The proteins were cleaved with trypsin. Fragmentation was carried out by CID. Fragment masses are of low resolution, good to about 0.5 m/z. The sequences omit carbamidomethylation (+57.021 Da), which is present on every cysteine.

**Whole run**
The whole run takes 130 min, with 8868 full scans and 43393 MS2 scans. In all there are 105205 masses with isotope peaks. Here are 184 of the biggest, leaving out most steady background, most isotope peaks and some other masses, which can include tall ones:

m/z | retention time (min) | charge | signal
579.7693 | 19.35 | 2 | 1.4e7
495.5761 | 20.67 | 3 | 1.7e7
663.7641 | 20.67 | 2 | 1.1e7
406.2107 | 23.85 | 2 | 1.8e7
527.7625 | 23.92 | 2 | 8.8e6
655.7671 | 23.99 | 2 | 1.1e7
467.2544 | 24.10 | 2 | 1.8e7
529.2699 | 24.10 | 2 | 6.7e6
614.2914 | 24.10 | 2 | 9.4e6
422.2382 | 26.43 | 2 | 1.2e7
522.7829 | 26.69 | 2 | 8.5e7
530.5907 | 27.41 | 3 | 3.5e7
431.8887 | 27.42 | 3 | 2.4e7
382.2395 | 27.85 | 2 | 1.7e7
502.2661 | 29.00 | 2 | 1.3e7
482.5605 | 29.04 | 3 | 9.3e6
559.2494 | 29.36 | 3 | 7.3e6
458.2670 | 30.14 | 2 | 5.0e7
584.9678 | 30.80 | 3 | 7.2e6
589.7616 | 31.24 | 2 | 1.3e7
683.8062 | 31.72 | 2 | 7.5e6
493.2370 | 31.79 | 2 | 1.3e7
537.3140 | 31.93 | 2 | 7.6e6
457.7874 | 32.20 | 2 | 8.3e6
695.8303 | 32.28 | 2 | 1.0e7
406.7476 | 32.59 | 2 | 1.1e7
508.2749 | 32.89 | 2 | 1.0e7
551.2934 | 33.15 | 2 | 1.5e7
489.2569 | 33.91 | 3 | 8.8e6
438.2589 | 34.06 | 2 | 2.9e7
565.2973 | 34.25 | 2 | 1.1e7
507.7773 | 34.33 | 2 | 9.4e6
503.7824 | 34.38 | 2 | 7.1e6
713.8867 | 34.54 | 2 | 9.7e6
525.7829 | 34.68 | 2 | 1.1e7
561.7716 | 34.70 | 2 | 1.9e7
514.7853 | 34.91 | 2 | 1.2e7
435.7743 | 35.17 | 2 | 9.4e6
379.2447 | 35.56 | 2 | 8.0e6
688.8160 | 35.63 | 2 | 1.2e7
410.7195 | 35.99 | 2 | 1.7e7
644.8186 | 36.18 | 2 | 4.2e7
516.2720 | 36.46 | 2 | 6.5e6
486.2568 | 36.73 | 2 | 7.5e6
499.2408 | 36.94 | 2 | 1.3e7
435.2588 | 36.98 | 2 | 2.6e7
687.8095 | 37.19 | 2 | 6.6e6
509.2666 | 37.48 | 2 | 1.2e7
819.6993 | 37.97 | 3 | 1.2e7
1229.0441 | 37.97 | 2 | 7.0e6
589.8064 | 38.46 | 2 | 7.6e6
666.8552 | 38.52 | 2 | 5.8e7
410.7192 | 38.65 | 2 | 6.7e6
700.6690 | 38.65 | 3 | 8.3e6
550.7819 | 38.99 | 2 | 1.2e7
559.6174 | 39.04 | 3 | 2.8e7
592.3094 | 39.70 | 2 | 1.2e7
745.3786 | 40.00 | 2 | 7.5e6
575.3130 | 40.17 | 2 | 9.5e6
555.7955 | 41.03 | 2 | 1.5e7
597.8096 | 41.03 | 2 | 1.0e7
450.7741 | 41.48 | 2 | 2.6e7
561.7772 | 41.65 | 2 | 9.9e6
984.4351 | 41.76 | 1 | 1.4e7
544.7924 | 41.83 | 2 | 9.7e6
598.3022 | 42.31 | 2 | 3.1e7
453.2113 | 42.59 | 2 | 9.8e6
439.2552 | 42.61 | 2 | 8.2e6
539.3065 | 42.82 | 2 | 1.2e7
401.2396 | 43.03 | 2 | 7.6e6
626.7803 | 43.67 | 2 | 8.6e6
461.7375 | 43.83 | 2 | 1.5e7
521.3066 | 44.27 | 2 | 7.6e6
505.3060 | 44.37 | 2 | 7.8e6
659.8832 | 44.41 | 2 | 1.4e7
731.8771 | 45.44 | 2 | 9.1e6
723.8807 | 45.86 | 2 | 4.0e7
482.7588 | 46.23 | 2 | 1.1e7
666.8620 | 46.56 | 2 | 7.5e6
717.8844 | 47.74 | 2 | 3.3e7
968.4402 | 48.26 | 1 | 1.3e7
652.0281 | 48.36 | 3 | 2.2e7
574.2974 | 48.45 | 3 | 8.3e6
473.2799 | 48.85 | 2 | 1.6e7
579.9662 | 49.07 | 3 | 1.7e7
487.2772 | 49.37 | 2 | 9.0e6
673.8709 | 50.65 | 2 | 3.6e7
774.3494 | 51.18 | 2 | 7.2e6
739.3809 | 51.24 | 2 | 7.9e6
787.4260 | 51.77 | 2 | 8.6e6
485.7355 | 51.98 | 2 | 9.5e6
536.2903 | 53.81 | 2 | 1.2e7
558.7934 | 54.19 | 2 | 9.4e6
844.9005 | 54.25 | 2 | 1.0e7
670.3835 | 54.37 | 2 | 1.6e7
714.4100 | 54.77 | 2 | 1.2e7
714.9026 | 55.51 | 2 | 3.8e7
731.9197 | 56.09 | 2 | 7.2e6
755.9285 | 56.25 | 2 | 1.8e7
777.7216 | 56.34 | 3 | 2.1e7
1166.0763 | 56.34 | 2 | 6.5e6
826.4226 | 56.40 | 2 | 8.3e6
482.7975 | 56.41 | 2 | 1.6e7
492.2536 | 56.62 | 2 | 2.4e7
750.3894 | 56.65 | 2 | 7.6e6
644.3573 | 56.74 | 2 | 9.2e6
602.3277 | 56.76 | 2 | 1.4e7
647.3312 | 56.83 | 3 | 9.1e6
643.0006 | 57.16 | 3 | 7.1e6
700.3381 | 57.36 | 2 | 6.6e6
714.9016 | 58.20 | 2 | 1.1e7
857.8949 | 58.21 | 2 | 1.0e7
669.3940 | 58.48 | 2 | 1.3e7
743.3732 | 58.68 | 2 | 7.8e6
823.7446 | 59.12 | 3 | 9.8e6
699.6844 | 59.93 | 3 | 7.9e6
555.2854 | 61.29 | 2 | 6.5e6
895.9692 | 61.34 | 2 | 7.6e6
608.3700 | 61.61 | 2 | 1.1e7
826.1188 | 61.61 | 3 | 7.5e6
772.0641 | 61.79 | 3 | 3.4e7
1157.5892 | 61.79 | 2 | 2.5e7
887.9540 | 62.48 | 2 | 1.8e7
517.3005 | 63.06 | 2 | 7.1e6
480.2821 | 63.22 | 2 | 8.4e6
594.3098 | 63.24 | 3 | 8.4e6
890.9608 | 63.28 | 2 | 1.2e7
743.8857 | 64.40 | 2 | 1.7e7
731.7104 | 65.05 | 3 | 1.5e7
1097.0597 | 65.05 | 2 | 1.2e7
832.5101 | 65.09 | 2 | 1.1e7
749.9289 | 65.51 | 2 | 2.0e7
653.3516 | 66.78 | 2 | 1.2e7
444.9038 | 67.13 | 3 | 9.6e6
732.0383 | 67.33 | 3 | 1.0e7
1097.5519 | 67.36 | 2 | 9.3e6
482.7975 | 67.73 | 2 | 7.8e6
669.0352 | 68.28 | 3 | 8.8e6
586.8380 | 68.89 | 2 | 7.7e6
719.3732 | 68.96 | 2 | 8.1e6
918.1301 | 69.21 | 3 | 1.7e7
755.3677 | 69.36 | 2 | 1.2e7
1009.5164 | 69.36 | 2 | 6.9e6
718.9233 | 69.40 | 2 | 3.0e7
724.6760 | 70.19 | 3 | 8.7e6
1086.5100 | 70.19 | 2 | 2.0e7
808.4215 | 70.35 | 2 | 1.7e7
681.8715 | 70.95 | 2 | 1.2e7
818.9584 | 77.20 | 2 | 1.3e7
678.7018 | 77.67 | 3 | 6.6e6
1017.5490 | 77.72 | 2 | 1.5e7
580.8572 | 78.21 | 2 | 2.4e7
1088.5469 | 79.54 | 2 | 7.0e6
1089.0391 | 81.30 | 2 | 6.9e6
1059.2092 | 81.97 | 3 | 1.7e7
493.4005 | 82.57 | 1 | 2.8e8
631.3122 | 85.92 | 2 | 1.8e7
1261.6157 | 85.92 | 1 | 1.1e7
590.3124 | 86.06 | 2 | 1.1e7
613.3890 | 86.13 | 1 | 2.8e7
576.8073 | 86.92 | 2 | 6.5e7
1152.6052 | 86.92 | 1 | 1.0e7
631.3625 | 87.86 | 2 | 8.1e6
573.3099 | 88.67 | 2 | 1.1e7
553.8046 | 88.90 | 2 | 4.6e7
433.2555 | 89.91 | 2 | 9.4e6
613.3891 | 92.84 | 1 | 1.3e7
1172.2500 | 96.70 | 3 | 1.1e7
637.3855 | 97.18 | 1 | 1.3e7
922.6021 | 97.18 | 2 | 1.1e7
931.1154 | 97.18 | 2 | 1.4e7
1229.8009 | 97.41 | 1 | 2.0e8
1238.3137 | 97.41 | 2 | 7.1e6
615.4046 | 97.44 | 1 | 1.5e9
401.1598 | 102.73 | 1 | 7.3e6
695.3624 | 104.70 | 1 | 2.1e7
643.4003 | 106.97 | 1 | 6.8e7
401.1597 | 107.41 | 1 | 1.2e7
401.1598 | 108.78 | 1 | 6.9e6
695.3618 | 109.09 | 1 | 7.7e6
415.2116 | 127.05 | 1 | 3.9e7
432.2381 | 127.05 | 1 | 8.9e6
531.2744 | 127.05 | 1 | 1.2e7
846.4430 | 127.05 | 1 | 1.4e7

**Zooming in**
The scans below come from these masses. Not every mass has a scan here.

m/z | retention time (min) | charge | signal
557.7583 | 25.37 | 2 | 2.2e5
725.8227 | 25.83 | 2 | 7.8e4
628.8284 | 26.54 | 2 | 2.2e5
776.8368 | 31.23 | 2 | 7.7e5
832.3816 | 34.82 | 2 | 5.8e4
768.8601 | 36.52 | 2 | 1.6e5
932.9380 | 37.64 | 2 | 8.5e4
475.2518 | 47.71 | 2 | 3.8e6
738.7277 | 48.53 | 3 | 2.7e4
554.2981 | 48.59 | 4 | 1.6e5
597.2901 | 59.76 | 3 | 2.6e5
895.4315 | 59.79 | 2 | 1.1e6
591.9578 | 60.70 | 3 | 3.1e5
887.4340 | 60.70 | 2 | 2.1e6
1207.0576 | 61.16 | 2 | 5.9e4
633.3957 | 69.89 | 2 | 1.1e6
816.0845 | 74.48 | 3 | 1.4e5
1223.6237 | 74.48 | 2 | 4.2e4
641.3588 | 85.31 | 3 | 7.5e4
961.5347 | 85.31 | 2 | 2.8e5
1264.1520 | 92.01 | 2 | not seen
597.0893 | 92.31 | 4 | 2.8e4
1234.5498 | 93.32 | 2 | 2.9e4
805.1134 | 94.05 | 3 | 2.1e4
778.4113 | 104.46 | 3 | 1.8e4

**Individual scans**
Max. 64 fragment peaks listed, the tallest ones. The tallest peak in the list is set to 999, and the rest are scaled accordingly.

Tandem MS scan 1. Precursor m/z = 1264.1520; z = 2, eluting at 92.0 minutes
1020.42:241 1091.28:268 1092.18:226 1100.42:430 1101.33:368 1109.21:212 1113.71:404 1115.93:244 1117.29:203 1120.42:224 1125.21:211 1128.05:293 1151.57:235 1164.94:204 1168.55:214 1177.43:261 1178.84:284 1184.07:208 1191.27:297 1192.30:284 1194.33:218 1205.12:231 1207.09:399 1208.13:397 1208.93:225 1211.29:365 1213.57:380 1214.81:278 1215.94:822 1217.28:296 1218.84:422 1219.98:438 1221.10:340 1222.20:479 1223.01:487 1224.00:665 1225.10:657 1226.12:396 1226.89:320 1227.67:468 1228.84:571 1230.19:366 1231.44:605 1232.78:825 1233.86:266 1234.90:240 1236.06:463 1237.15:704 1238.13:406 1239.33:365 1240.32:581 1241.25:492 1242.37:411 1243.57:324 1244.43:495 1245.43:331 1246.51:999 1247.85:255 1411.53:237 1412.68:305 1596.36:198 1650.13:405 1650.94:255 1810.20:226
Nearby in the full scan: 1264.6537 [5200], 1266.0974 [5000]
Annotated peaks:
ion	m/z
y9	1020.42
y20^2	1109.21
Peptide matches:
* VPLYWGITADGYVAFANDAELLK at M+1, probability 0.50
* KTDGLTGSNIQQALFCITEKFR, probability 0.15
The evidence is split between these peptides.

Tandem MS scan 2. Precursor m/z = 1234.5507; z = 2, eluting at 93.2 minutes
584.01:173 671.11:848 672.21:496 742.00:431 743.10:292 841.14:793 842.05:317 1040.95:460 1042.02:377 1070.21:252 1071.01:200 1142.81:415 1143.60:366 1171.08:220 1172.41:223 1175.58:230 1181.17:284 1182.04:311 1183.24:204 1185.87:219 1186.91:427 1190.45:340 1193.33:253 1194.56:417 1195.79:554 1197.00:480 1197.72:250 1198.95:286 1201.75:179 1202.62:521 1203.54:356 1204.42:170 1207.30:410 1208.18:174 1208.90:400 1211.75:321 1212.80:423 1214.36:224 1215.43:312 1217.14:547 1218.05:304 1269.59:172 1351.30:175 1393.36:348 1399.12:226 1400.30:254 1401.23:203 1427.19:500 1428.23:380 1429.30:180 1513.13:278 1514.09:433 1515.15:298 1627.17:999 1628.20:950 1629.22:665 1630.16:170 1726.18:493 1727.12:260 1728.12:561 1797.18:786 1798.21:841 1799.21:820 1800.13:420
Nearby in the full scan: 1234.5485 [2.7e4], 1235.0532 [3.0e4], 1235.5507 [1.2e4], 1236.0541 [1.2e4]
Annotated peaks: none made
Peptide matches: not identified

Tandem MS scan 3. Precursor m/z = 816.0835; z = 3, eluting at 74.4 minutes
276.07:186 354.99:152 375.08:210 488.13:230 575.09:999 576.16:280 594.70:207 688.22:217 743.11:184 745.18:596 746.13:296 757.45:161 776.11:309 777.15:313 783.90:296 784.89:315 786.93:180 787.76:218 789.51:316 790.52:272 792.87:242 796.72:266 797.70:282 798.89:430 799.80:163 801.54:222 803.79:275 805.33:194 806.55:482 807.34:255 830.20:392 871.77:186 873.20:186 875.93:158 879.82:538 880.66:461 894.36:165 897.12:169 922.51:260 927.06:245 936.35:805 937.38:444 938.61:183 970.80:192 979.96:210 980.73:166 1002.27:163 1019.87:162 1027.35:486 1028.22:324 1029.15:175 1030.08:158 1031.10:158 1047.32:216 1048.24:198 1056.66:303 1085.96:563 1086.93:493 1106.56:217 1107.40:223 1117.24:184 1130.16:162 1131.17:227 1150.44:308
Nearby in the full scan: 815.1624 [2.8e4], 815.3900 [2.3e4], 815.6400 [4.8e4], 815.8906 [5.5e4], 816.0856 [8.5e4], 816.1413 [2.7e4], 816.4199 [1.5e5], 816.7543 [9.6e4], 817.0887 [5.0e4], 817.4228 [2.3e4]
Annotated peaks:
ion	m/z
y2 +EK	276.07
y3 +V	375.08
y4 +L	488.13
y5 +S	575.09
y6 +I	688.22
y7 +G	745.18
y8 +Q	873.20
y9 +E	1002.27
y11^2 +GE	594.70
y21^2	1117.24
b8	830.20
b17^2	879.82
b18^2 +I	936.35
b19^2 +S	979.96
b21^2 +LV	1085.96
b22^2 +E	1150.44
b19-H2O^2	970.80
b20-H2O^2	1027.35
y5 13C	576.16
y7 13C	746.13
Peptide matches:
* VLGEQFGVEAVEGEEQGISLVEK, probability 0.99

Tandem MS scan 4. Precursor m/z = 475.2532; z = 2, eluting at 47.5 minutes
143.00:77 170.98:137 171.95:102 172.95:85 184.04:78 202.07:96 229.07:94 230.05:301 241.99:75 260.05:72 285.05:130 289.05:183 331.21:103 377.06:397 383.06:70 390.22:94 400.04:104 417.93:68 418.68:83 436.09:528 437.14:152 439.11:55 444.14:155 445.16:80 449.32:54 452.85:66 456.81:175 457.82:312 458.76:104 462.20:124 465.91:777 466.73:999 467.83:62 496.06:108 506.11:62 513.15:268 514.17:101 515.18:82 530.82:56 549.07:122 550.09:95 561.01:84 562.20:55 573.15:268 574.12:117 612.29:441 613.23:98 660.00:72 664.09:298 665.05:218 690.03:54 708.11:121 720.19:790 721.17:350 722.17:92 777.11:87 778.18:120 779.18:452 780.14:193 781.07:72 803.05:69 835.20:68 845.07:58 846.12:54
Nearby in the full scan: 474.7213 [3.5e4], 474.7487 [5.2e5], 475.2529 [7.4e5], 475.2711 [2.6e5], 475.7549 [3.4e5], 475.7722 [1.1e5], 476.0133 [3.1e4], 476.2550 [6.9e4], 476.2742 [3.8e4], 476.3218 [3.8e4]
Annotated peaks:
ion	m/z
y2 +LK	260.05
y3 +A	331.21
y4 +L	444.14
y5 +E	573.15
y6 +F	720.19
y7 +D	835.20
b2 +ND	230.05
b3 +F	377.06
b4 +E	506.11
b6 +LA	690.03
b7 +L	803.05
y2-H2O	241.99
a2	202.07
precursor-H2O^2	465.91
y5 13C	574.12
y6 13C	721.17
Peptide matches:
* NDFELALK, probability 0.99

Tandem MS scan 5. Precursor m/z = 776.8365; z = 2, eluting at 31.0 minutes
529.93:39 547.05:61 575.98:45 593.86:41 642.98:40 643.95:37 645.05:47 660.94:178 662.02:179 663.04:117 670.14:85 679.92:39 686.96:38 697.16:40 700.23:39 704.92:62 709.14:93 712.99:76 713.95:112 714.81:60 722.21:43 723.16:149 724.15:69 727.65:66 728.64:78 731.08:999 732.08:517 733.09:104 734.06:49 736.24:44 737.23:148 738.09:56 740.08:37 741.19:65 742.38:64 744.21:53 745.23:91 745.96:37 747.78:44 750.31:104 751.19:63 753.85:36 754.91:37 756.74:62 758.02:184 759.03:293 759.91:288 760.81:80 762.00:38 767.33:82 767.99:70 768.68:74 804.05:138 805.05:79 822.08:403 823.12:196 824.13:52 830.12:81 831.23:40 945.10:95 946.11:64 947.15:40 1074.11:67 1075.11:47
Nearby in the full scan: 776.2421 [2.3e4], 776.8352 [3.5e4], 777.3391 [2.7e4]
Annotated peaks:
ion	m/z
y6	731.08
y7 +V	830.12
y8 +D	945.10
b6	723.16
b7 +V	822.08
b7-H2O	804.05
b6 13C	724.15
y6 13C	732.08
b7-H2O 13C	805.05
b7 13C	823.12
y7 13C	831.23
y8 13C	946.11
Peptide matches:
* IDSYEDVPENDEK, probability 0.90

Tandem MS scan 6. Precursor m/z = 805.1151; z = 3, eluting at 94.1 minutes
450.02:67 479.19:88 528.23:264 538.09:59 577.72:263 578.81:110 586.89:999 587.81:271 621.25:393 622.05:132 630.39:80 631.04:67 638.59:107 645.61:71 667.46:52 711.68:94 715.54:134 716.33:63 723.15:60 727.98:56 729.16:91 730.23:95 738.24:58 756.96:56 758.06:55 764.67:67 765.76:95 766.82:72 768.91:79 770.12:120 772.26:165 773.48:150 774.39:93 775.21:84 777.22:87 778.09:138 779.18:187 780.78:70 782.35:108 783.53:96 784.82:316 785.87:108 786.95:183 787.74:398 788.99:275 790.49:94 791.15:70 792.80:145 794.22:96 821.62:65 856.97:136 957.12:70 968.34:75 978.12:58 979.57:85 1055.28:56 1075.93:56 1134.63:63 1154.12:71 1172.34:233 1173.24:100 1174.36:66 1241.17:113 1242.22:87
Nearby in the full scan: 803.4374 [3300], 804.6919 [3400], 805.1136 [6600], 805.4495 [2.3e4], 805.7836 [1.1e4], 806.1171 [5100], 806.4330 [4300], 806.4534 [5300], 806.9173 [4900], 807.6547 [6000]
Annotated peaks:
ion	m/z
y8	978.12
y9^2 +P	538.09
y10 +P	1172.34
y10^2	586.89
y11^2 +S	630.39
y13^2 +VV	729.16
y14^2 +V	779.18
b7	727.98
b8 +E	856.97
b10 +VV	1055.28
b11^2 +V	577.72
b12 +S	1241.17
b12^2	621.25
b18^2	979.57
y10 13C	1173.24
b12 13C	1242.22
Peptide matches:
* (+27.99)-TPSTDVVEVVVSPPYVFLPLVK, probability 0.35

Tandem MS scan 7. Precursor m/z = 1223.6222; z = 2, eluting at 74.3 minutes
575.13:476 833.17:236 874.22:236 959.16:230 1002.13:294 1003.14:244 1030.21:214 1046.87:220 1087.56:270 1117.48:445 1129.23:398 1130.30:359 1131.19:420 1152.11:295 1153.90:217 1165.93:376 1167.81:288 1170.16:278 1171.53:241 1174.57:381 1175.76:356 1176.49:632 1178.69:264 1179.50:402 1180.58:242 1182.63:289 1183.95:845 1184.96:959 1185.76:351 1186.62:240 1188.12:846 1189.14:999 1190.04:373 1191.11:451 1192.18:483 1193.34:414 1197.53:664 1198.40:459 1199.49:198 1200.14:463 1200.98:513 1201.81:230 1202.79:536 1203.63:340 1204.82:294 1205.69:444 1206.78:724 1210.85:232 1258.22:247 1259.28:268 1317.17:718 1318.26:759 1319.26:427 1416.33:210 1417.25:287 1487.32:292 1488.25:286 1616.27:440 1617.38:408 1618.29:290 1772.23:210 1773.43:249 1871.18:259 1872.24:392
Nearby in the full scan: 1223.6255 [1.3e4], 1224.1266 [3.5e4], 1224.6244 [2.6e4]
Same neutral mass as scan 3, in a different charge state and at about the same time. Shared peaks include that scan's y5, y9 and y21^2.
Annotated peaks:
ion	m/z
y5	575.13
y9	1002.13
y10 +E	1131.19
y11 +G	1188.12
y12 +E	1317.17
y13 +V	1416.33
y14 +A	1487.32
y21^2	1117.48
b9	959.16
b10 +A	1030.21
b11 +V	1129.23
b12 +E	1258.22
b11 13C	1130.30
y14 13C	1488.25
Peptide matches:
* VLGEQFGVEAVEGEEQGISLVEK, probability 0.90

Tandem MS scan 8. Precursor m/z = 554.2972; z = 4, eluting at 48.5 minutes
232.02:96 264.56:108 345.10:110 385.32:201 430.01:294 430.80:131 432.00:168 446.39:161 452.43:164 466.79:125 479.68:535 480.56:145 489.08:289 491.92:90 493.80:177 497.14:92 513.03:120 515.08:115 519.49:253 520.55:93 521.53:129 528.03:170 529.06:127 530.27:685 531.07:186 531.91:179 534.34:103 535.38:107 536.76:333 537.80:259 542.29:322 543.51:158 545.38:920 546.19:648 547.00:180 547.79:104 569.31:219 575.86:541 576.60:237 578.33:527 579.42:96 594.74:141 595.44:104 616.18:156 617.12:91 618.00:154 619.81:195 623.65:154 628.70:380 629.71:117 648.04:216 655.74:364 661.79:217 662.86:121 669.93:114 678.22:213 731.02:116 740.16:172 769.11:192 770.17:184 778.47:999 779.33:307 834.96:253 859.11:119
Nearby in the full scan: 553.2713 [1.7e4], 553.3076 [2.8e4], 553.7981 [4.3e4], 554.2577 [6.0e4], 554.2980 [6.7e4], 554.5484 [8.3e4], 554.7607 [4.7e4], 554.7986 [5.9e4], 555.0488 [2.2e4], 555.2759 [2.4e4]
Annotated peaks:
ion	m/z
y2 +GR	232.02
y5 +GSL	489.08
y12^2	578.33
y13^2 +T	628.70
b10^2	530.27
b15^2	778.47
b16^2 +L	834.96
y3 or b6^2	345.10
Peptide matches:
* FHGYSPAVVTGKPVDLGGSLGR, probability 0.90

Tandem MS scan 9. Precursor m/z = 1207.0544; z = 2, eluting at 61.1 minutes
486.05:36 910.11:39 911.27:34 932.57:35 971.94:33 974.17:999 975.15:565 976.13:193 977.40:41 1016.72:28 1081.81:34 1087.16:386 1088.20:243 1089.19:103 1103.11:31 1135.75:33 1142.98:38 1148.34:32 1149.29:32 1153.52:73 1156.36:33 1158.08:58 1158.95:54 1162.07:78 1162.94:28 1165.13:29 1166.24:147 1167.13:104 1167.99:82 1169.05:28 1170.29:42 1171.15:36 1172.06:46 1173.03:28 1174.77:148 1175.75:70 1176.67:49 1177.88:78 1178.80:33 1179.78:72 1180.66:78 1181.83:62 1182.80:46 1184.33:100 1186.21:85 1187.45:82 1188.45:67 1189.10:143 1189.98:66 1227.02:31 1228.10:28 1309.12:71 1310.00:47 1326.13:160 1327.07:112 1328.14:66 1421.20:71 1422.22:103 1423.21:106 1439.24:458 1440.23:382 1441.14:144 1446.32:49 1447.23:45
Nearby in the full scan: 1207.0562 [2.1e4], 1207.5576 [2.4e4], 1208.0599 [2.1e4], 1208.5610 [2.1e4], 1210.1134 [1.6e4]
Annotated peaks:
ion	m/z
y4	486.05
y8	974.17
y9 +I	1087.16
y10 +V	1186.21
y12 +PY	1446.32
b10	1227.02
b11 +V	1326.13
b12 +I	1439.24
b11-NH3	1309.12
b12-H2O	1421.20
b12-NH3	1422.22
y8 13C	975.15
y9 13C	1088.20
b10 13C	1228.10
b11-NH3 13C	1310.00
b11 13C	1327.07
b12-NH3 13C	1423.21
b12 13C	1440.23
y12 13C	1447.23
Peptide matches:
* FLQM(+15.99)SDDNPYVIPEM(+15.99)DPTLR, probability 0.75

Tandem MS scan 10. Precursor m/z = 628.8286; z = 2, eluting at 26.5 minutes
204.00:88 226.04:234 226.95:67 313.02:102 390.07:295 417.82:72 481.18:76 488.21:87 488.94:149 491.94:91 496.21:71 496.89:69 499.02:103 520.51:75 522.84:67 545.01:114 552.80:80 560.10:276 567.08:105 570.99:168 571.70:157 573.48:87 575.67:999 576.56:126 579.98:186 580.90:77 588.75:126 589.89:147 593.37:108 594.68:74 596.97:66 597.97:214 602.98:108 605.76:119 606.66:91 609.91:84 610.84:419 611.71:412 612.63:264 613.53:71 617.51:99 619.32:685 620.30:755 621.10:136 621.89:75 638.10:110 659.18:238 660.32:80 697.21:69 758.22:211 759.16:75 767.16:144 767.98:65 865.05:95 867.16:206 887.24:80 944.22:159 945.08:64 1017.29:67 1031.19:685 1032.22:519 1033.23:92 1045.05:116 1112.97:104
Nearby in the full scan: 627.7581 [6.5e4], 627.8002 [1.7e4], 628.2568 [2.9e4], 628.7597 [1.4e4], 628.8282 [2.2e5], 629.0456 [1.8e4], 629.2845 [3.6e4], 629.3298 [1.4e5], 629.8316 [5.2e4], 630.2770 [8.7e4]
Annotated peaks:
ion	m/z
y2 +GK	204.00
y4 +GE	390.07
y5 +V	488.94
y6 +A	560.10
y7 +V	659.18
y8 +V	758.22
y9 +E	887.24
y10 +G	944.22
y11 +S	1031.19
b2 +PQ	226.04
b3 +S	313.02
b5 +GE	499.02
b6 +V	597.97
b7 +V	697.21
b9 +AV	867.16
b6-H2O or y12^2	579.98
y7 13C	660.32
y8 13C	759.16
y10 13C	945.08
y11 13C	1032.22
Peptide matches:
* PQSGEVVAVGEGK, probability 0.99

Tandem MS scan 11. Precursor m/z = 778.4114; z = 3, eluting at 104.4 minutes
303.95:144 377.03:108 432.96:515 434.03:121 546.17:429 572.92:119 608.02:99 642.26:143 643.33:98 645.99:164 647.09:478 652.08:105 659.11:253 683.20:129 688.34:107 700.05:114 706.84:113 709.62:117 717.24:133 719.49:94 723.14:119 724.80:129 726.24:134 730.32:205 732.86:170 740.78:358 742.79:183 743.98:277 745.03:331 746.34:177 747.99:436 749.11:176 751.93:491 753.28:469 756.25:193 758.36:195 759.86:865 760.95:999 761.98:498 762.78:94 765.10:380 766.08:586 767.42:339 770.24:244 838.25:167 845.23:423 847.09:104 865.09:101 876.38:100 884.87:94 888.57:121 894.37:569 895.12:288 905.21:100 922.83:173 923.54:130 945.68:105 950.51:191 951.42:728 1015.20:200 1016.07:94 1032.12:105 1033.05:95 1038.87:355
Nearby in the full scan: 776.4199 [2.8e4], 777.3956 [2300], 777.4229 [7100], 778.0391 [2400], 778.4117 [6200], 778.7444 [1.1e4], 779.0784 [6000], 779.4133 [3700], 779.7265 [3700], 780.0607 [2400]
Annotated peaks:
ion	m/z
y2 +ER	303.95
y3 +E	432.96
y4 +L	546.17
y5 +L	659.11
y7 +GE	845.23
b4	377.03
b12^2	572.92
b14^2 +AC	688.34
b15^2 +I	745.03
b18^2 +GEL	894.37
b19^2 +L	951.42
y6-H2O	770.24
y3 13C	434.03
Peptide matches:
* AAYALSQGLGVIACIGELLEER, probability 0.90

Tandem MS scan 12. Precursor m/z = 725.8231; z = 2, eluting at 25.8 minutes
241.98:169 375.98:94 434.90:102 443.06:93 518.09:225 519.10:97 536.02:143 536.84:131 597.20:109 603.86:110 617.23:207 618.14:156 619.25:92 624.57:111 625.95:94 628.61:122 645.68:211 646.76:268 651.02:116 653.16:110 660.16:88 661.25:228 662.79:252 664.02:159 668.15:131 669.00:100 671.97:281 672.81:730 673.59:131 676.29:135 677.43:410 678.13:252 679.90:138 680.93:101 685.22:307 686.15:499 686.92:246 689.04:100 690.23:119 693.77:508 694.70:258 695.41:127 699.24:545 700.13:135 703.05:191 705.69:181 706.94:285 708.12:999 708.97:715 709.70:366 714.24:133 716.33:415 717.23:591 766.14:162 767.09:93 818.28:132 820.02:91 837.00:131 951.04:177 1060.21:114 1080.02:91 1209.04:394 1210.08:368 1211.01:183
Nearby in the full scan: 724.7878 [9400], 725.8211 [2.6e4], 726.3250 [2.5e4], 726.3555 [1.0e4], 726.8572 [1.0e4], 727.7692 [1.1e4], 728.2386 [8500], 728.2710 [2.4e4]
Annotated peaks:
ion	m/z
y6	766.14
b2 +IQ	241.98
b6	685.22
b5-NH3	597.20
precursor-H2O^2	717.23
y6 13C	767.09
Peptide matches:
* IQEENADDEIM(+15.99)K, probability 0.99

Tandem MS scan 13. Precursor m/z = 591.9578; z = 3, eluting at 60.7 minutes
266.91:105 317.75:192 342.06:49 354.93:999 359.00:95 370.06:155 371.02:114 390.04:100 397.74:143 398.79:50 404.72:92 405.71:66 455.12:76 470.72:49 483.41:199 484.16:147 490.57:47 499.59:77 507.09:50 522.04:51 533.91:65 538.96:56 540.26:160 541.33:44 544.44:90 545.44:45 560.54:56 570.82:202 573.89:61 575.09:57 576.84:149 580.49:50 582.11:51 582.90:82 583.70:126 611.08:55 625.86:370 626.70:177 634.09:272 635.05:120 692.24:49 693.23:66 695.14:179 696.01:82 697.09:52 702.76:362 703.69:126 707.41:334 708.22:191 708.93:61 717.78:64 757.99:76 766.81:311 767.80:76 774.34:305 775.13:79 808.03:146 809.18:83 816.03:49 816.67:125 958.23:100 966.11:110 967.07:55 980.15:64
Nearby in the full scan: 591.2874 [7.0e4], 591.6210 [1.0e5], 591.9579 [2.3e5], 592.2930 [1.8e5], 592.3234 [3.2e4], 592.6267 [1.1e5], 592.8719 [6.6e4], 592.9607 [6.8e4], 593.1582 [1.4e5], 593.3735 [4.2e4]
Annotated peaks:
ion	m/z
y3 +SQR	390.04
y5 +PF	634.09
y5^2	317.75
y6^2 +C	397.74
y7^2 +D	455.12
y8 +G	966.11
y8^2	483.41
y9^2 +L	540.26
y12^2 +PDI	702.76
y14^2 +GA	766.81
y15^2 +V	816.67
b5	370.06
b7 +PD	582.11
b8 +I	695.14
b9^2 +L	404.72
b11^2 +GD	490.57
b12^2 +C	570.82
y5 13C	635.05
b8 13C	696.01
y8 13C	967.07
Peptide matches:
* AAVGAPDILGDCPFSQR, probability 0.99

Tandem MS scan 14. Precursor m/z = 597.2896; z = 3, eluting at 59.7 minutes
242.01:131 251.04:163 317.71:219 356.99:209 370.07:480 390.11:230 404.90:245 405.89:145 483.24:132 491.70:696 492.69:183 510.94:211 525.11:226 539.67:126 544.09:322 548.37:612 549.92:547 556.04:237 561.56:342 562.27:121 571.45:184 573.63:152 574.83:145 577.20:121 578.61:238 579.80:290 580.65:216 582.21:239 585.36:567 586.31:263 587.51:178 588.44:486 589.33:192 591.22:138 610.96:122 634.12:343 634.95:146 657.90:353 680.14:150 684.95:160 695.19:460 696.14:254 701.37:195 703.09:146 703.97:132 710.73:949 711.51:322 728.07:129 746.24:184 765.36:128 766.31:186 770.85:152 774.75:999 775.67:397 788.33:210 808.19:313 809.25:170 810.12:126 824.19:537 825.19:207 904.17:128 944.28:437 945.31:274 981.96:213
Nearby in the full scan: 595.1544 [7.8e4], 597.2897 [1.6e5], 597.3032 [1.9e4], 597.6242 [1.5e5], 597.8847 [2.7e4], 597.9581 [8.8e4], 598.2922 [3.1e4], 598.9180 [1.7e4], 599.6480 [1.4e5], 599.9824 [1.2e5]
Annotated peaks:
ion	m/z
y3 +SQR	390.11
y8^2	491.70
y9^2 +L	548.37
y12^2 +PDI	710.73
y13^2 +A	746.24
y14^2 +G	774.75
y15^2 +V	824.19
b3 +AAV	242.01
b5 +GA	370.07
b7 +PD	582.21
b8 +I	695.19
b9^2 +L	404.90
b16^2 or b9	808.19
precursor-H2O^3	591.22
b8 13C	696.14
Peptide matches:
* AAVGAPDILGDCP(+15.99)FSQR, probability 0.50

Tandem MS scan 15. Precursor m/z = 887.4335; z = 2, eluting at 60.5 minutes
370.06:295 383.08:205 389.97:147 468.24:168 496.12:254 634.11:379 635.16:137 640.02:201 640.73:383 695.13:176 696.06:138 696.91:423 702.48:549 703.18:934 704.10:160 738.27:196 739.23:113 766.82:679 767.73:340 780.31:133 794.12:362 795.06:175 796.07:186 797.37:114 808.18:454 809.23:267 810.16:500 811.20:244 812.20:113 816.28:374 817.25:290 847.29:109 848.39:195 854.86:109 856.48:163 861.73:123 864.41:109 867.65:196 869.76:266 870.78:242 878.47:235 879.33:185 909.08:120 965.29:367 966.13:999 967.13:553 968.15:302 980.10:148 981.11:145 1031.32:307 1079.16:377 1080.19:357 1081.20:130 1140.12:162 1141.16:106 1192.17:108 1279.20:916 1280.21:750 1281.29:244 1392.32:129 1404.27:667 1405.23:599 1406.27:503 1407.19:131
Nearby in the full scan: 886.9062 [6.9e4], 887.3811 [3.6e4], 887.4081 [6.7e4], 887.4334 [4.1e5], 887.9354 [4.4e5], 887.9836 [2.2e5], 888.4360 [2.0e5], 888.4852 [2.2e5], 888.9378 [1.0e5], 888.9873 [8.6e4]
Same neutral mass as scan 13, in a different charge state and at about the same time. Shared peaks include scan 13's b5, b8, y3, y5, y8, y12^2, y14^2 and y15^2.
Annotated peaks:
ion	m/z
y3 +SQR	389.97
y5 +PF	634.11
y6 +C	794.12
y7 +D	909.08
y8 +G	966.13
y9 +L	1079.16
y12 +PDI	1404.27
y12^2	702.48
y13^2 +A	738.27
y14^2 +G	766.82
y15^2 +V	816.28
b5	370.06
b8 +PDI	695.13
b9 +L	808.18
b10-H2O	847.29
precursor-H2O^2	878.47
y5 13C	635.16
y6 13C	795.06
b9 13C	809.23
y8 13C	967.13
y12 13C	1405.23
Peptide matches:
* AAVGAPDILGDCPFSQR, probability 0.99

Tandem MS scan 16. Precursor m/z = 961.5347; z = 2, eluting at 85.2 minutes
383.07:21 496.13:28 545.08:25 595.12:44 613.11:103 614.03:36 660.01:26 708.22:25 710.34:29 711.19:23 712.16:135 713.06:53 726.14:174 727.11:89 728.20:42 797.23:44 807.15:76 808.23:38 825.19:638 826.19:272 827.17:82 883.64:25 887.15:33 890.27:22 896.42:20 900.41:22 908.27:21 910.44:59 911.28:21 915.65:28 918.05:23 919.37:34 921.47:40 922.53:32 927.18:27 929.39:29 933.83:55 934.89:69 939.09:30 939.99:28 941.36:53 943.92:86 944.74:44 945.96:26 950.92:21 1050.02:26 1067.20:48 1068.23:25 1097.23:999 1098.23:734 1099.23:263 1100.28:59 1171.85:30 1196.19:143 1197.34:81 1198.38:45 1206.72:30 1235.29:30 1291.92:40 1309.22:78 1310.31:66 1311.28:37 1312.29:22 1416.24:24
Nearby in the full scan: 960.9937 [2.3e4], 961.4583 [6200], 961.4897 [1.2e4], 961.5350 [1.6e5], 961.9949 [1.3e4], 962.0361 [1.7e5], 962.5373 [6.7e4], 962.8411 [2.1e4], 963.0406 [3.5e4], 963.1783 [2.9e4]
Annotated peaks:
ion	m/z
y5	545.08
y6 +D	660.01
y8 +NL	887.15
y10 +PL	1097.23
b6	613.11
b7 +L	726.14
b8 +V	825.19
b5-H2O	496.13
b6-H2O	595.12
b7-H2O	708.22
b8-H2O	807.15
a8	797.23
b6 13C	614.03
b7 13C	727.11
b8 13C	826.19
y10 13C	1098.23
Peptide matches:
* AVIDDVLVPLNLDEIAGR, probability 0.90

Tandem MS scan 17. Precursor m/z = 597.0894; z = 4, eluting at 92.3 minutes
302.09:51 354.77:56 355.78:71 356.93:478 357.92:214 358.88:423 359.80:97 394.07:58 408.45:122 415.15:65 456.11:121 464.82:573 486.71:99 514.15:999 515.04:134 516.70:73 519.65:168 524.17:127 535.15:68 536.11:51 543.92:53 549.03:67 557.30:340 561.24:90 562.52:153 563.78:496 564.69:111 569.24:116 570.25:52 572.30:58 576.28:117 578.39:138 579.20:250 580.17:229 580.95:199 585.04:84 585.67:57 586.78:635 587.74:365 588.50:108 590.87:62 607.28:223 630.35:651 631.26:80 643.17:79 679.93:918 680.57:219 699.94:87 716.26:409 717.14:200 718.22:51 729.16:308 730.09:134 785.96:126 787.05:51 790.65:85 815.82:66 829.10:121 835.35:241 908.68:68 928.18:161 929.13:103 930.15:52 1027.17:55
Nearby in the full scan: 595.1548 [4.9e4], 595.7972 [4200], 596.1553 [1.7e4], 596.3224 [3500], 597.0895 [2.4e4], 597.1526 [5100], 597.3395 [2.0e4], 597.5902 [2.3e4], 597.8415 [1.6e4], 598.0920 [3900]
Annotated peaks:
ion	m/z
y3 +LVK	358.88
y4 +P	456.11
y5 +L	569.24
y6 +F	716.26
y10^2	586.78
y11^2 +S	630.35
y12^2 +V	679.93
y13^2 +V	729.16
b8	829.10
b9 +V	928.18
b10 +V	1027.17
b11^2 +V	563.78
b12^2 +S	607.28
b15^2 +PPY	785.96
b16^2 +V	835.35
b17^2 +F	908.68
y3 13C	359.80
y5 13C	570.25
y6 13C	717.14
b9 13C	929.13
Peptide matches:
* TPSTDVVEVVVSPPYVFLPLVK, probability 0.99

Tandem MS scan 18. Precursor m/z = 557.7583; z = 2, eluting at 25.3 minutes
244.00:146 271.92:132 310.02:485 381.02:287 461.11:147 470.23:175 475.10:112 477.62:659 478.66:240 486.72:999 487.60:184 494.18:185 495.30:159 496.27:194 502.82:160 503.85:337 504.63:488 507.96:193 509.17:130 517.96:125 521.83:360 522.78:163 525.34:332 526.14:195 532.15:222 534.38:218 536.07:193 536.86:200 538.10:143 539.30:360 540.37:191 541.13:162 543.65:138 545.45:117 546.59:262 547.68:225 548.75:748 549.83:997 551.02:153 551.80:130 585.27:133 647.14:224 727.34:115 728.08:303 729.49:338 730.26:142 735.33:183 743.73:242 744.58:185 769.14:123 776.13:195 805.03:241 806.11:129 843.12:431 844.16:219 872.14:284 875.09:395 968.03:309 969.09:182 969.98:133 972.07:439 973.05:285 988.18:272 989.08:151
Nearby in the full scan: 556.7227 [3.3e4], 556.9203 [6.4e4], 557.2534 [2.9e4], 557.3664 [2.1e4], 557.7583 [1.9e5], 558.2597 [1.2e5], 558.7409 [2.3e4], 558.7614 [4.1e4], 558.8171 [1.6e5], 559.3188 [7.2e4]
Annotated peaks:
ion	m/z
y2 +YK	310.02
y3 +A	381.02
y4 +L	494.18
y6 +SM(+15.99)	728.08
y7 +D	843.12
y8 +E	972.07
y8^2	486.72
b3 +AAE	271.92
b8	805.03
b9 +Y	968.03
a3	244.00
precursor-H2O^2	548.75
b8 13C	806.11
y7 13C	844.16
b9 13C	969.09
y8 13C	973.05
Peptide matches:
* AAEDSM(+15.99)LAYK, probability 0.99

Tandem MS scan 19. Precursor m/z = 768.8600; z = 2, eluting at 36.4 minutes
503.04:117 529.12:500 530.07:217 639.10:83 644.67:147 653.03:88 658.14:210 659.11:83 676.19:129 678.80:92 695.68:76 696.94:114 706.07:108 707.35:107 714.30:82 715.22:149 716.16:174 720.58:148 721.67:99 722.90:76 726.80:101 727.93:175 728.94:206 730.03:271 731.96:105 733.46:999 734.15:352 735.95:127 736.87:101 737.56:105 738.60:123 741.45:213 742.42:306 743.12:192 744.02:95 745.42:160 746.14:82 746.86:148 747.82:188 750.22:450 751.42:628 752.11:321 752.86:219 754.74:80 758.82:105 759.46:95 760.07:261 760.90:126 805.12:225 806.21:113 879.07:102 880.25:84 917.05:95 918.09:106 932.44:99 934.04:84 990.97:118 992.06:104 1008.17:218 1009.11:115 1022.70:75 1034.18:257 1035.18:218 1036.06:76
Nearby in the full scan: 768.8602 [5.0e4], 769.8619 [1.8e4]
Annotated peaks:
ion	m/z
y5	529.12
y6 +E	658.14
y7 +F	805.12
y9 +TQ	1034.18
y13^2	733.46
b5	503.04
b8 +TQF	879.07
b9 +E	1008.17
y5 13C	530.07
y6 13C	659.11
y7 13C	806.21
b9 13C	1009.11
Peptide matches:
* ANM(+15.99)AVTQFEPADAR, probability 0.90

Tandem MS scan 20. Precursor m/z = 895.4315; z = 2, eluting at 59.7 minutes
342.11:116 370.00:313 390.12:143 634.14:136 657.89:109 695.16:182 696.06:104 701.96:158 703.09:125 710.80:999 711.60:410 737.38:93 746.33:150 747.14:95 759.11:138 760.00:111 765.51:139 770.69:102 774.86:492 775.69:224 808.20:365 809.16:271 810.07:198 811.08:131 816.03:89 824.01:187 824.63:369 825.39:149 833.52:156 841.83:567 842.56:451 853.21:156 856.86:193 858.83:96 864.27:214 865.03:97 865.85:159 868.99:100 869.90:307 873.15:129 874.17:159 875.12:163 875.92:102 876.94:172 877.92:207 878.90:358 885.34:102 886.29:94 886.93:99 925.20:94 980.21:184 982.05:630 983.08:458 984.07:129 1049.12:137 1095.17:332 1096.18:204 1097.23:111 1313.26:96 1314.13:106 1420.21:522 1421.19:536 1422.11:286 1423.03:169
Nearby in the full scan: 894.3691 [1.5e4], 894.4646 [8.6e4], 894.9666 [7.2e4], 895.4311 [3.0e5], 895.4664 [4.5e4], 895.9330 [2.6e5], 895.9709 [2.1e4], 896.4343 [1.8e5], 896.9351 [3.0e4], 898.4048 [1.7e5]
Relative to scan 15, this peptide measures about 16.00 Da heavier. Shared peaks include that scan's b5, b8 and b9. Shifted by that mass: that scan's y6 to 810.07, y7 to 925.20, y8 to 982.05, y9 to 1095.17, y12 to 1420.21.
Annotated peaks:
ion	m/z
y6	810.07
y7 +D	925.20
y8 +G	982.05
y9 +L	1095.17
y12 +PDI	1420.21
y12^2	710.80
y13^2 +A	746.33
y14^2 +G	774.86
y15^2 +V	824.63
b5	370.00
b8 +PDI	695.16
b9 +L	808.20
b11 +GD	980.21
b8 13C	696.06
y6 13C	811.08
y8 13C	983.08
y9 13C	1096.18
y12 13C	1421.19
Peptide matches:
* AAVGAPDILGDCP(+15.99)FSQR, probability 0.70

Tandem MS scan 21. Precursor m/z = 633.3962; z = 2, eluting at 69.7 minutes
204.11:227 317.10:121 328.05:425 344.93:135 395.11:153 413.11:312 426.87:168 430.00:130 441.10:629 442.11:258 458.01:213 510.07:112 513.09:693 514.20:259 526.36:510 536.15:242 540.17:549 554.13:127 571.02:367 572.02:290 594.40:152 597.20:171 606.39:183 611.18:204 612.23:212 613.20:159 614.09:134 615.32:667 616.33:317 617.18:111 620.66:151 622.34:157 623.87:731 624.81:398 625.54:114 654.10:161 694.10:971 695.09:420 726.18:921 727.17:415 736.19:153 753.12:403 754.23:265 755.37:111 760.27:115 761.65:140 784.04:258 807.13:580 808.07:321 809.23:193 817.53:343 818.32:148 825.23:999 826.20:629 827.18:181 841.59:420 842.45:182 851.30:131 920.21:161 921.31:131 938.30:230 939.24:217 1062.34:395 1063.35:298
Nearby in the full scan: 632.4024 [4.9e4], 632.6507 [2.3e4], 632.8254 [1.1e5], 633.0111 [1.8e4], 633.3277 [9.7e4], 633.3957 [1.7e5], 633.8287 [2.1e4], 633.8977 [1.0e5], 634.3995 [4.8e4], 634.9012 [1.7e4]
Annotated peaks:
ion	m/z
y2 +GK	204.11
y3 +L	317.10
y5 +PV	513.09
y6 +V	612.23
y7 +N	726.18
y8 +V	825.23
y9 +I	938.30
y10^2 +L	526.36
b3 +VDL	328.05
b4 +I	441.10
b5 +V	540.17
b6 +N	654.10
b7 +V	753.12
b10 +PVL	1062.34
b7-NH3	736.19
y8^2 or a4	413.11
b4 13C	442.11
y5 13C	514.20
y7 13C	727.17
y8 13C	826.20
b10 13C	1063.35
Peptide matches:
* VDLIVNVPVLGK, probability 0.99

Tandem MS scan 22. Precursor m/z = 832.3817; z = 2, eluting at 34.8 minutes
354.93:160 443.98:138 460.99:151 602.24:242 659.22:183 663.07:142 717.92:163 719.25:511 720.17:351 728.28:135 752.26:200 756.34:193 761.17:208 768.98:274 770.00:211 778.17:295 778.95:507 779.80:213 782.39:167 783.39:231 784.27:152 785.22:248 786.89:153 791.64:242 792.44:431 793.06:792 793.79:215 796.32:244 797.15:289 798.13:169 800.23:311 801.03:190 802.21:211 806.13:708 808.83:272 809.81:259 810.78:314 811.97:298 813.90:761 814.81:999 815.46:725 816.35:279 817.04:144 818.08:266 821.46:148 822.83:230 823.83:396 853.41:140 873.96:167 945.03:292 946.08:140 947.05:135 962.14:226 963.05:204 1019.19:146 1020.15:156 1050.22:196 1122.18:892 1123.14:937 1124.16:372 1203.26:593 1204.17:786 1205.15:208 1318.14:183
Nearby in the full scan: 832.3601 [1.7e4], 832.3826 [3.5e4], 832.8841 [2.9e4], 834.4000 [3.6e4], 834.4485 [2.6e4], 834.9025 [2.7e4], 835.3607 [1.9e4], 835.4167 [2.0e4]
Annotated peaks:
ion	m/z
y7	719.25
y10 +GAD	962.14
y11 +G	1019.19
y13 +PS	1203.26
y13^2	602.24
y14^2 +N	659.22
b5	460.99
b11	945.03
b14 +PLY	1318.14
b5-NH3	443.98
b11 13C	946.08
Peptide matches:
* DGSSNPSGGADPLYAGAK, probability 0.90

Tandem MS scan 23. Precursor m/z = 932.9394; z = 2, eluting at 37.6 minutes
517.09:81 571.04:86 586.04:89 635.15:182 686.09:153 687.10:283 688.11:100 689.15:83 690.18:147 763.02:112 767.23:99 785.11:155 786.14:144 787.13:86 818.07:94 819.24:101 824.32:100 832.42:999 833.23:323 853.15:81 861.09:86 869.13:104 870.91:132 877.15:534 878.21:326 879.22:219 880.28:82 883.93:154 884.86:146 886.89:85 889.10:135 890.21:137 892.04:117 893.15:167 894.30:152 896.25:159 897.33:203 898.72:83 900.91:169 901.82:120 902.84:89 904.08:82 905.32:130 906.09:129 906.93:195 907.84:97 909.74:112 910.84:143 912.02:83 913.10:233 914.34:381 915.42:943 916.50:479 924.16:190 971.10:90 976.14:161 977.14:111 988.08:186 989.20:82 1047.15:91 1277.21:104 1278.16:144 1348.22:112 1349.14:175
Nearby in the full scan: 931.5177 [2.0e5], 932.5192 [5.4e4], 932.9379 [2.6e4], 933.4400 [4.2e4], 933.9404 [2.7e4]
Annotated peaks:
ion	m/z
y7	635.15
y8 +Q	763.02
y9 +N	877.15
y10 +V	976.14
y11 +A	1047.15
y13 +DD	1277.21
y14 +A	1348.22
y17^2 +PFA	832.42
b5	517.09
b8 +ADD	818.07
b9 +A	889.10
b10 +V	988.08
b6-NH3	571.04
b7-NH3	686.09
b10-NH3	971.10
y9 13C	878.21
y10 13C	977.14
b10 13C	989.20
Peptide matches:
* SNPFAADDAVNQGSAATTK, probability 0.90

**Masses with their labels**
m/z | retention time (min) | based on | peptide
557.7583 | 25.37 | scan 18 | AAEDSM(+15.99)LAYK
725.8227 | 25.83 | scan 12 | IQEENADDEIM(+15.99)K
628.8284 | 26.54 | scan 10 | PQSGEVVAVGEGK
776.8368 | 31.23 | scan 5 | IDSYEDVPENDEK
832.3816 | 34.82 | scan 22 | DGSSNPSGGADPLYAGAK
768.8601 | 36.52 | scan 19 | ANM(+15.99)AVTQFEPADAR
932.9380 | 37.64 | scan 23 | SNPFAADDAVNQGSAATTK
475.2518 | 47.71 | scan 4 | NDFELALK
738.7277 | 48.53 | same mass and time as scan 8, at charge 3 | FHGYSPAVVTGKPVDLGGSLGR
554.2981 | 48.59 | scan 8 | FHGYSPAVVTGKPVDLGGSLGR
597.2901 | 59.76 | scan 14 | AAVGAPDILGDCP(+15.99)FSQR (only a guess)
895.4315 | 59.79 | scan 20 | AAVGAPDILGDCP(+15.99)FSQR (uncertain)
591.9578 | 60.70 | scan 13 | AAVGAPDILGDCPFSQR
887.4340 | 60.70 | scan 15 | AAVGAPDILGDCPFSQR
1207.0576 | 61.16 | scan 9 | FLQM(+15.99)SDDNPYVIPEM(+15.99)DPTLR (uncertain)
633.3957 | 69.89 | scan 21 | VDLIVNVPVLGK
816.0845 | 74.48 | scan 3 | VLGEQFGVEAVEGEEQGISLVEK
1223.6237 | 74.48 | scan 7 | VLGEQFGVEAVEGEEQGISLVEK
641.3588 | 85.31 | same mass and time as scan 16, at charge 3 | AVIDDVLVPLNLDEIAGR
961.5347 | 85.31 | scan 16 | AVIDDVLVPLNLDEIAGR
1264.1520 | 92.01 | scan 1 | VPLYWGITADGYVAFANDAELLK at M+1 (uncertain)
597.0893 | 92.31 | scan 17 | TPSTDVVEVVVSPPYVFLPLVK
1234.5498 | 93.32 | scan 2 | not assigned
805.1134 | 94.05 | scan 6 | (+27.99)-TPSTDVVEVVVSPPYVFLPLVK (only a guess)
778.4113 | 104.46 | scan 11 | AAYALSQGLGVIACIGELLEER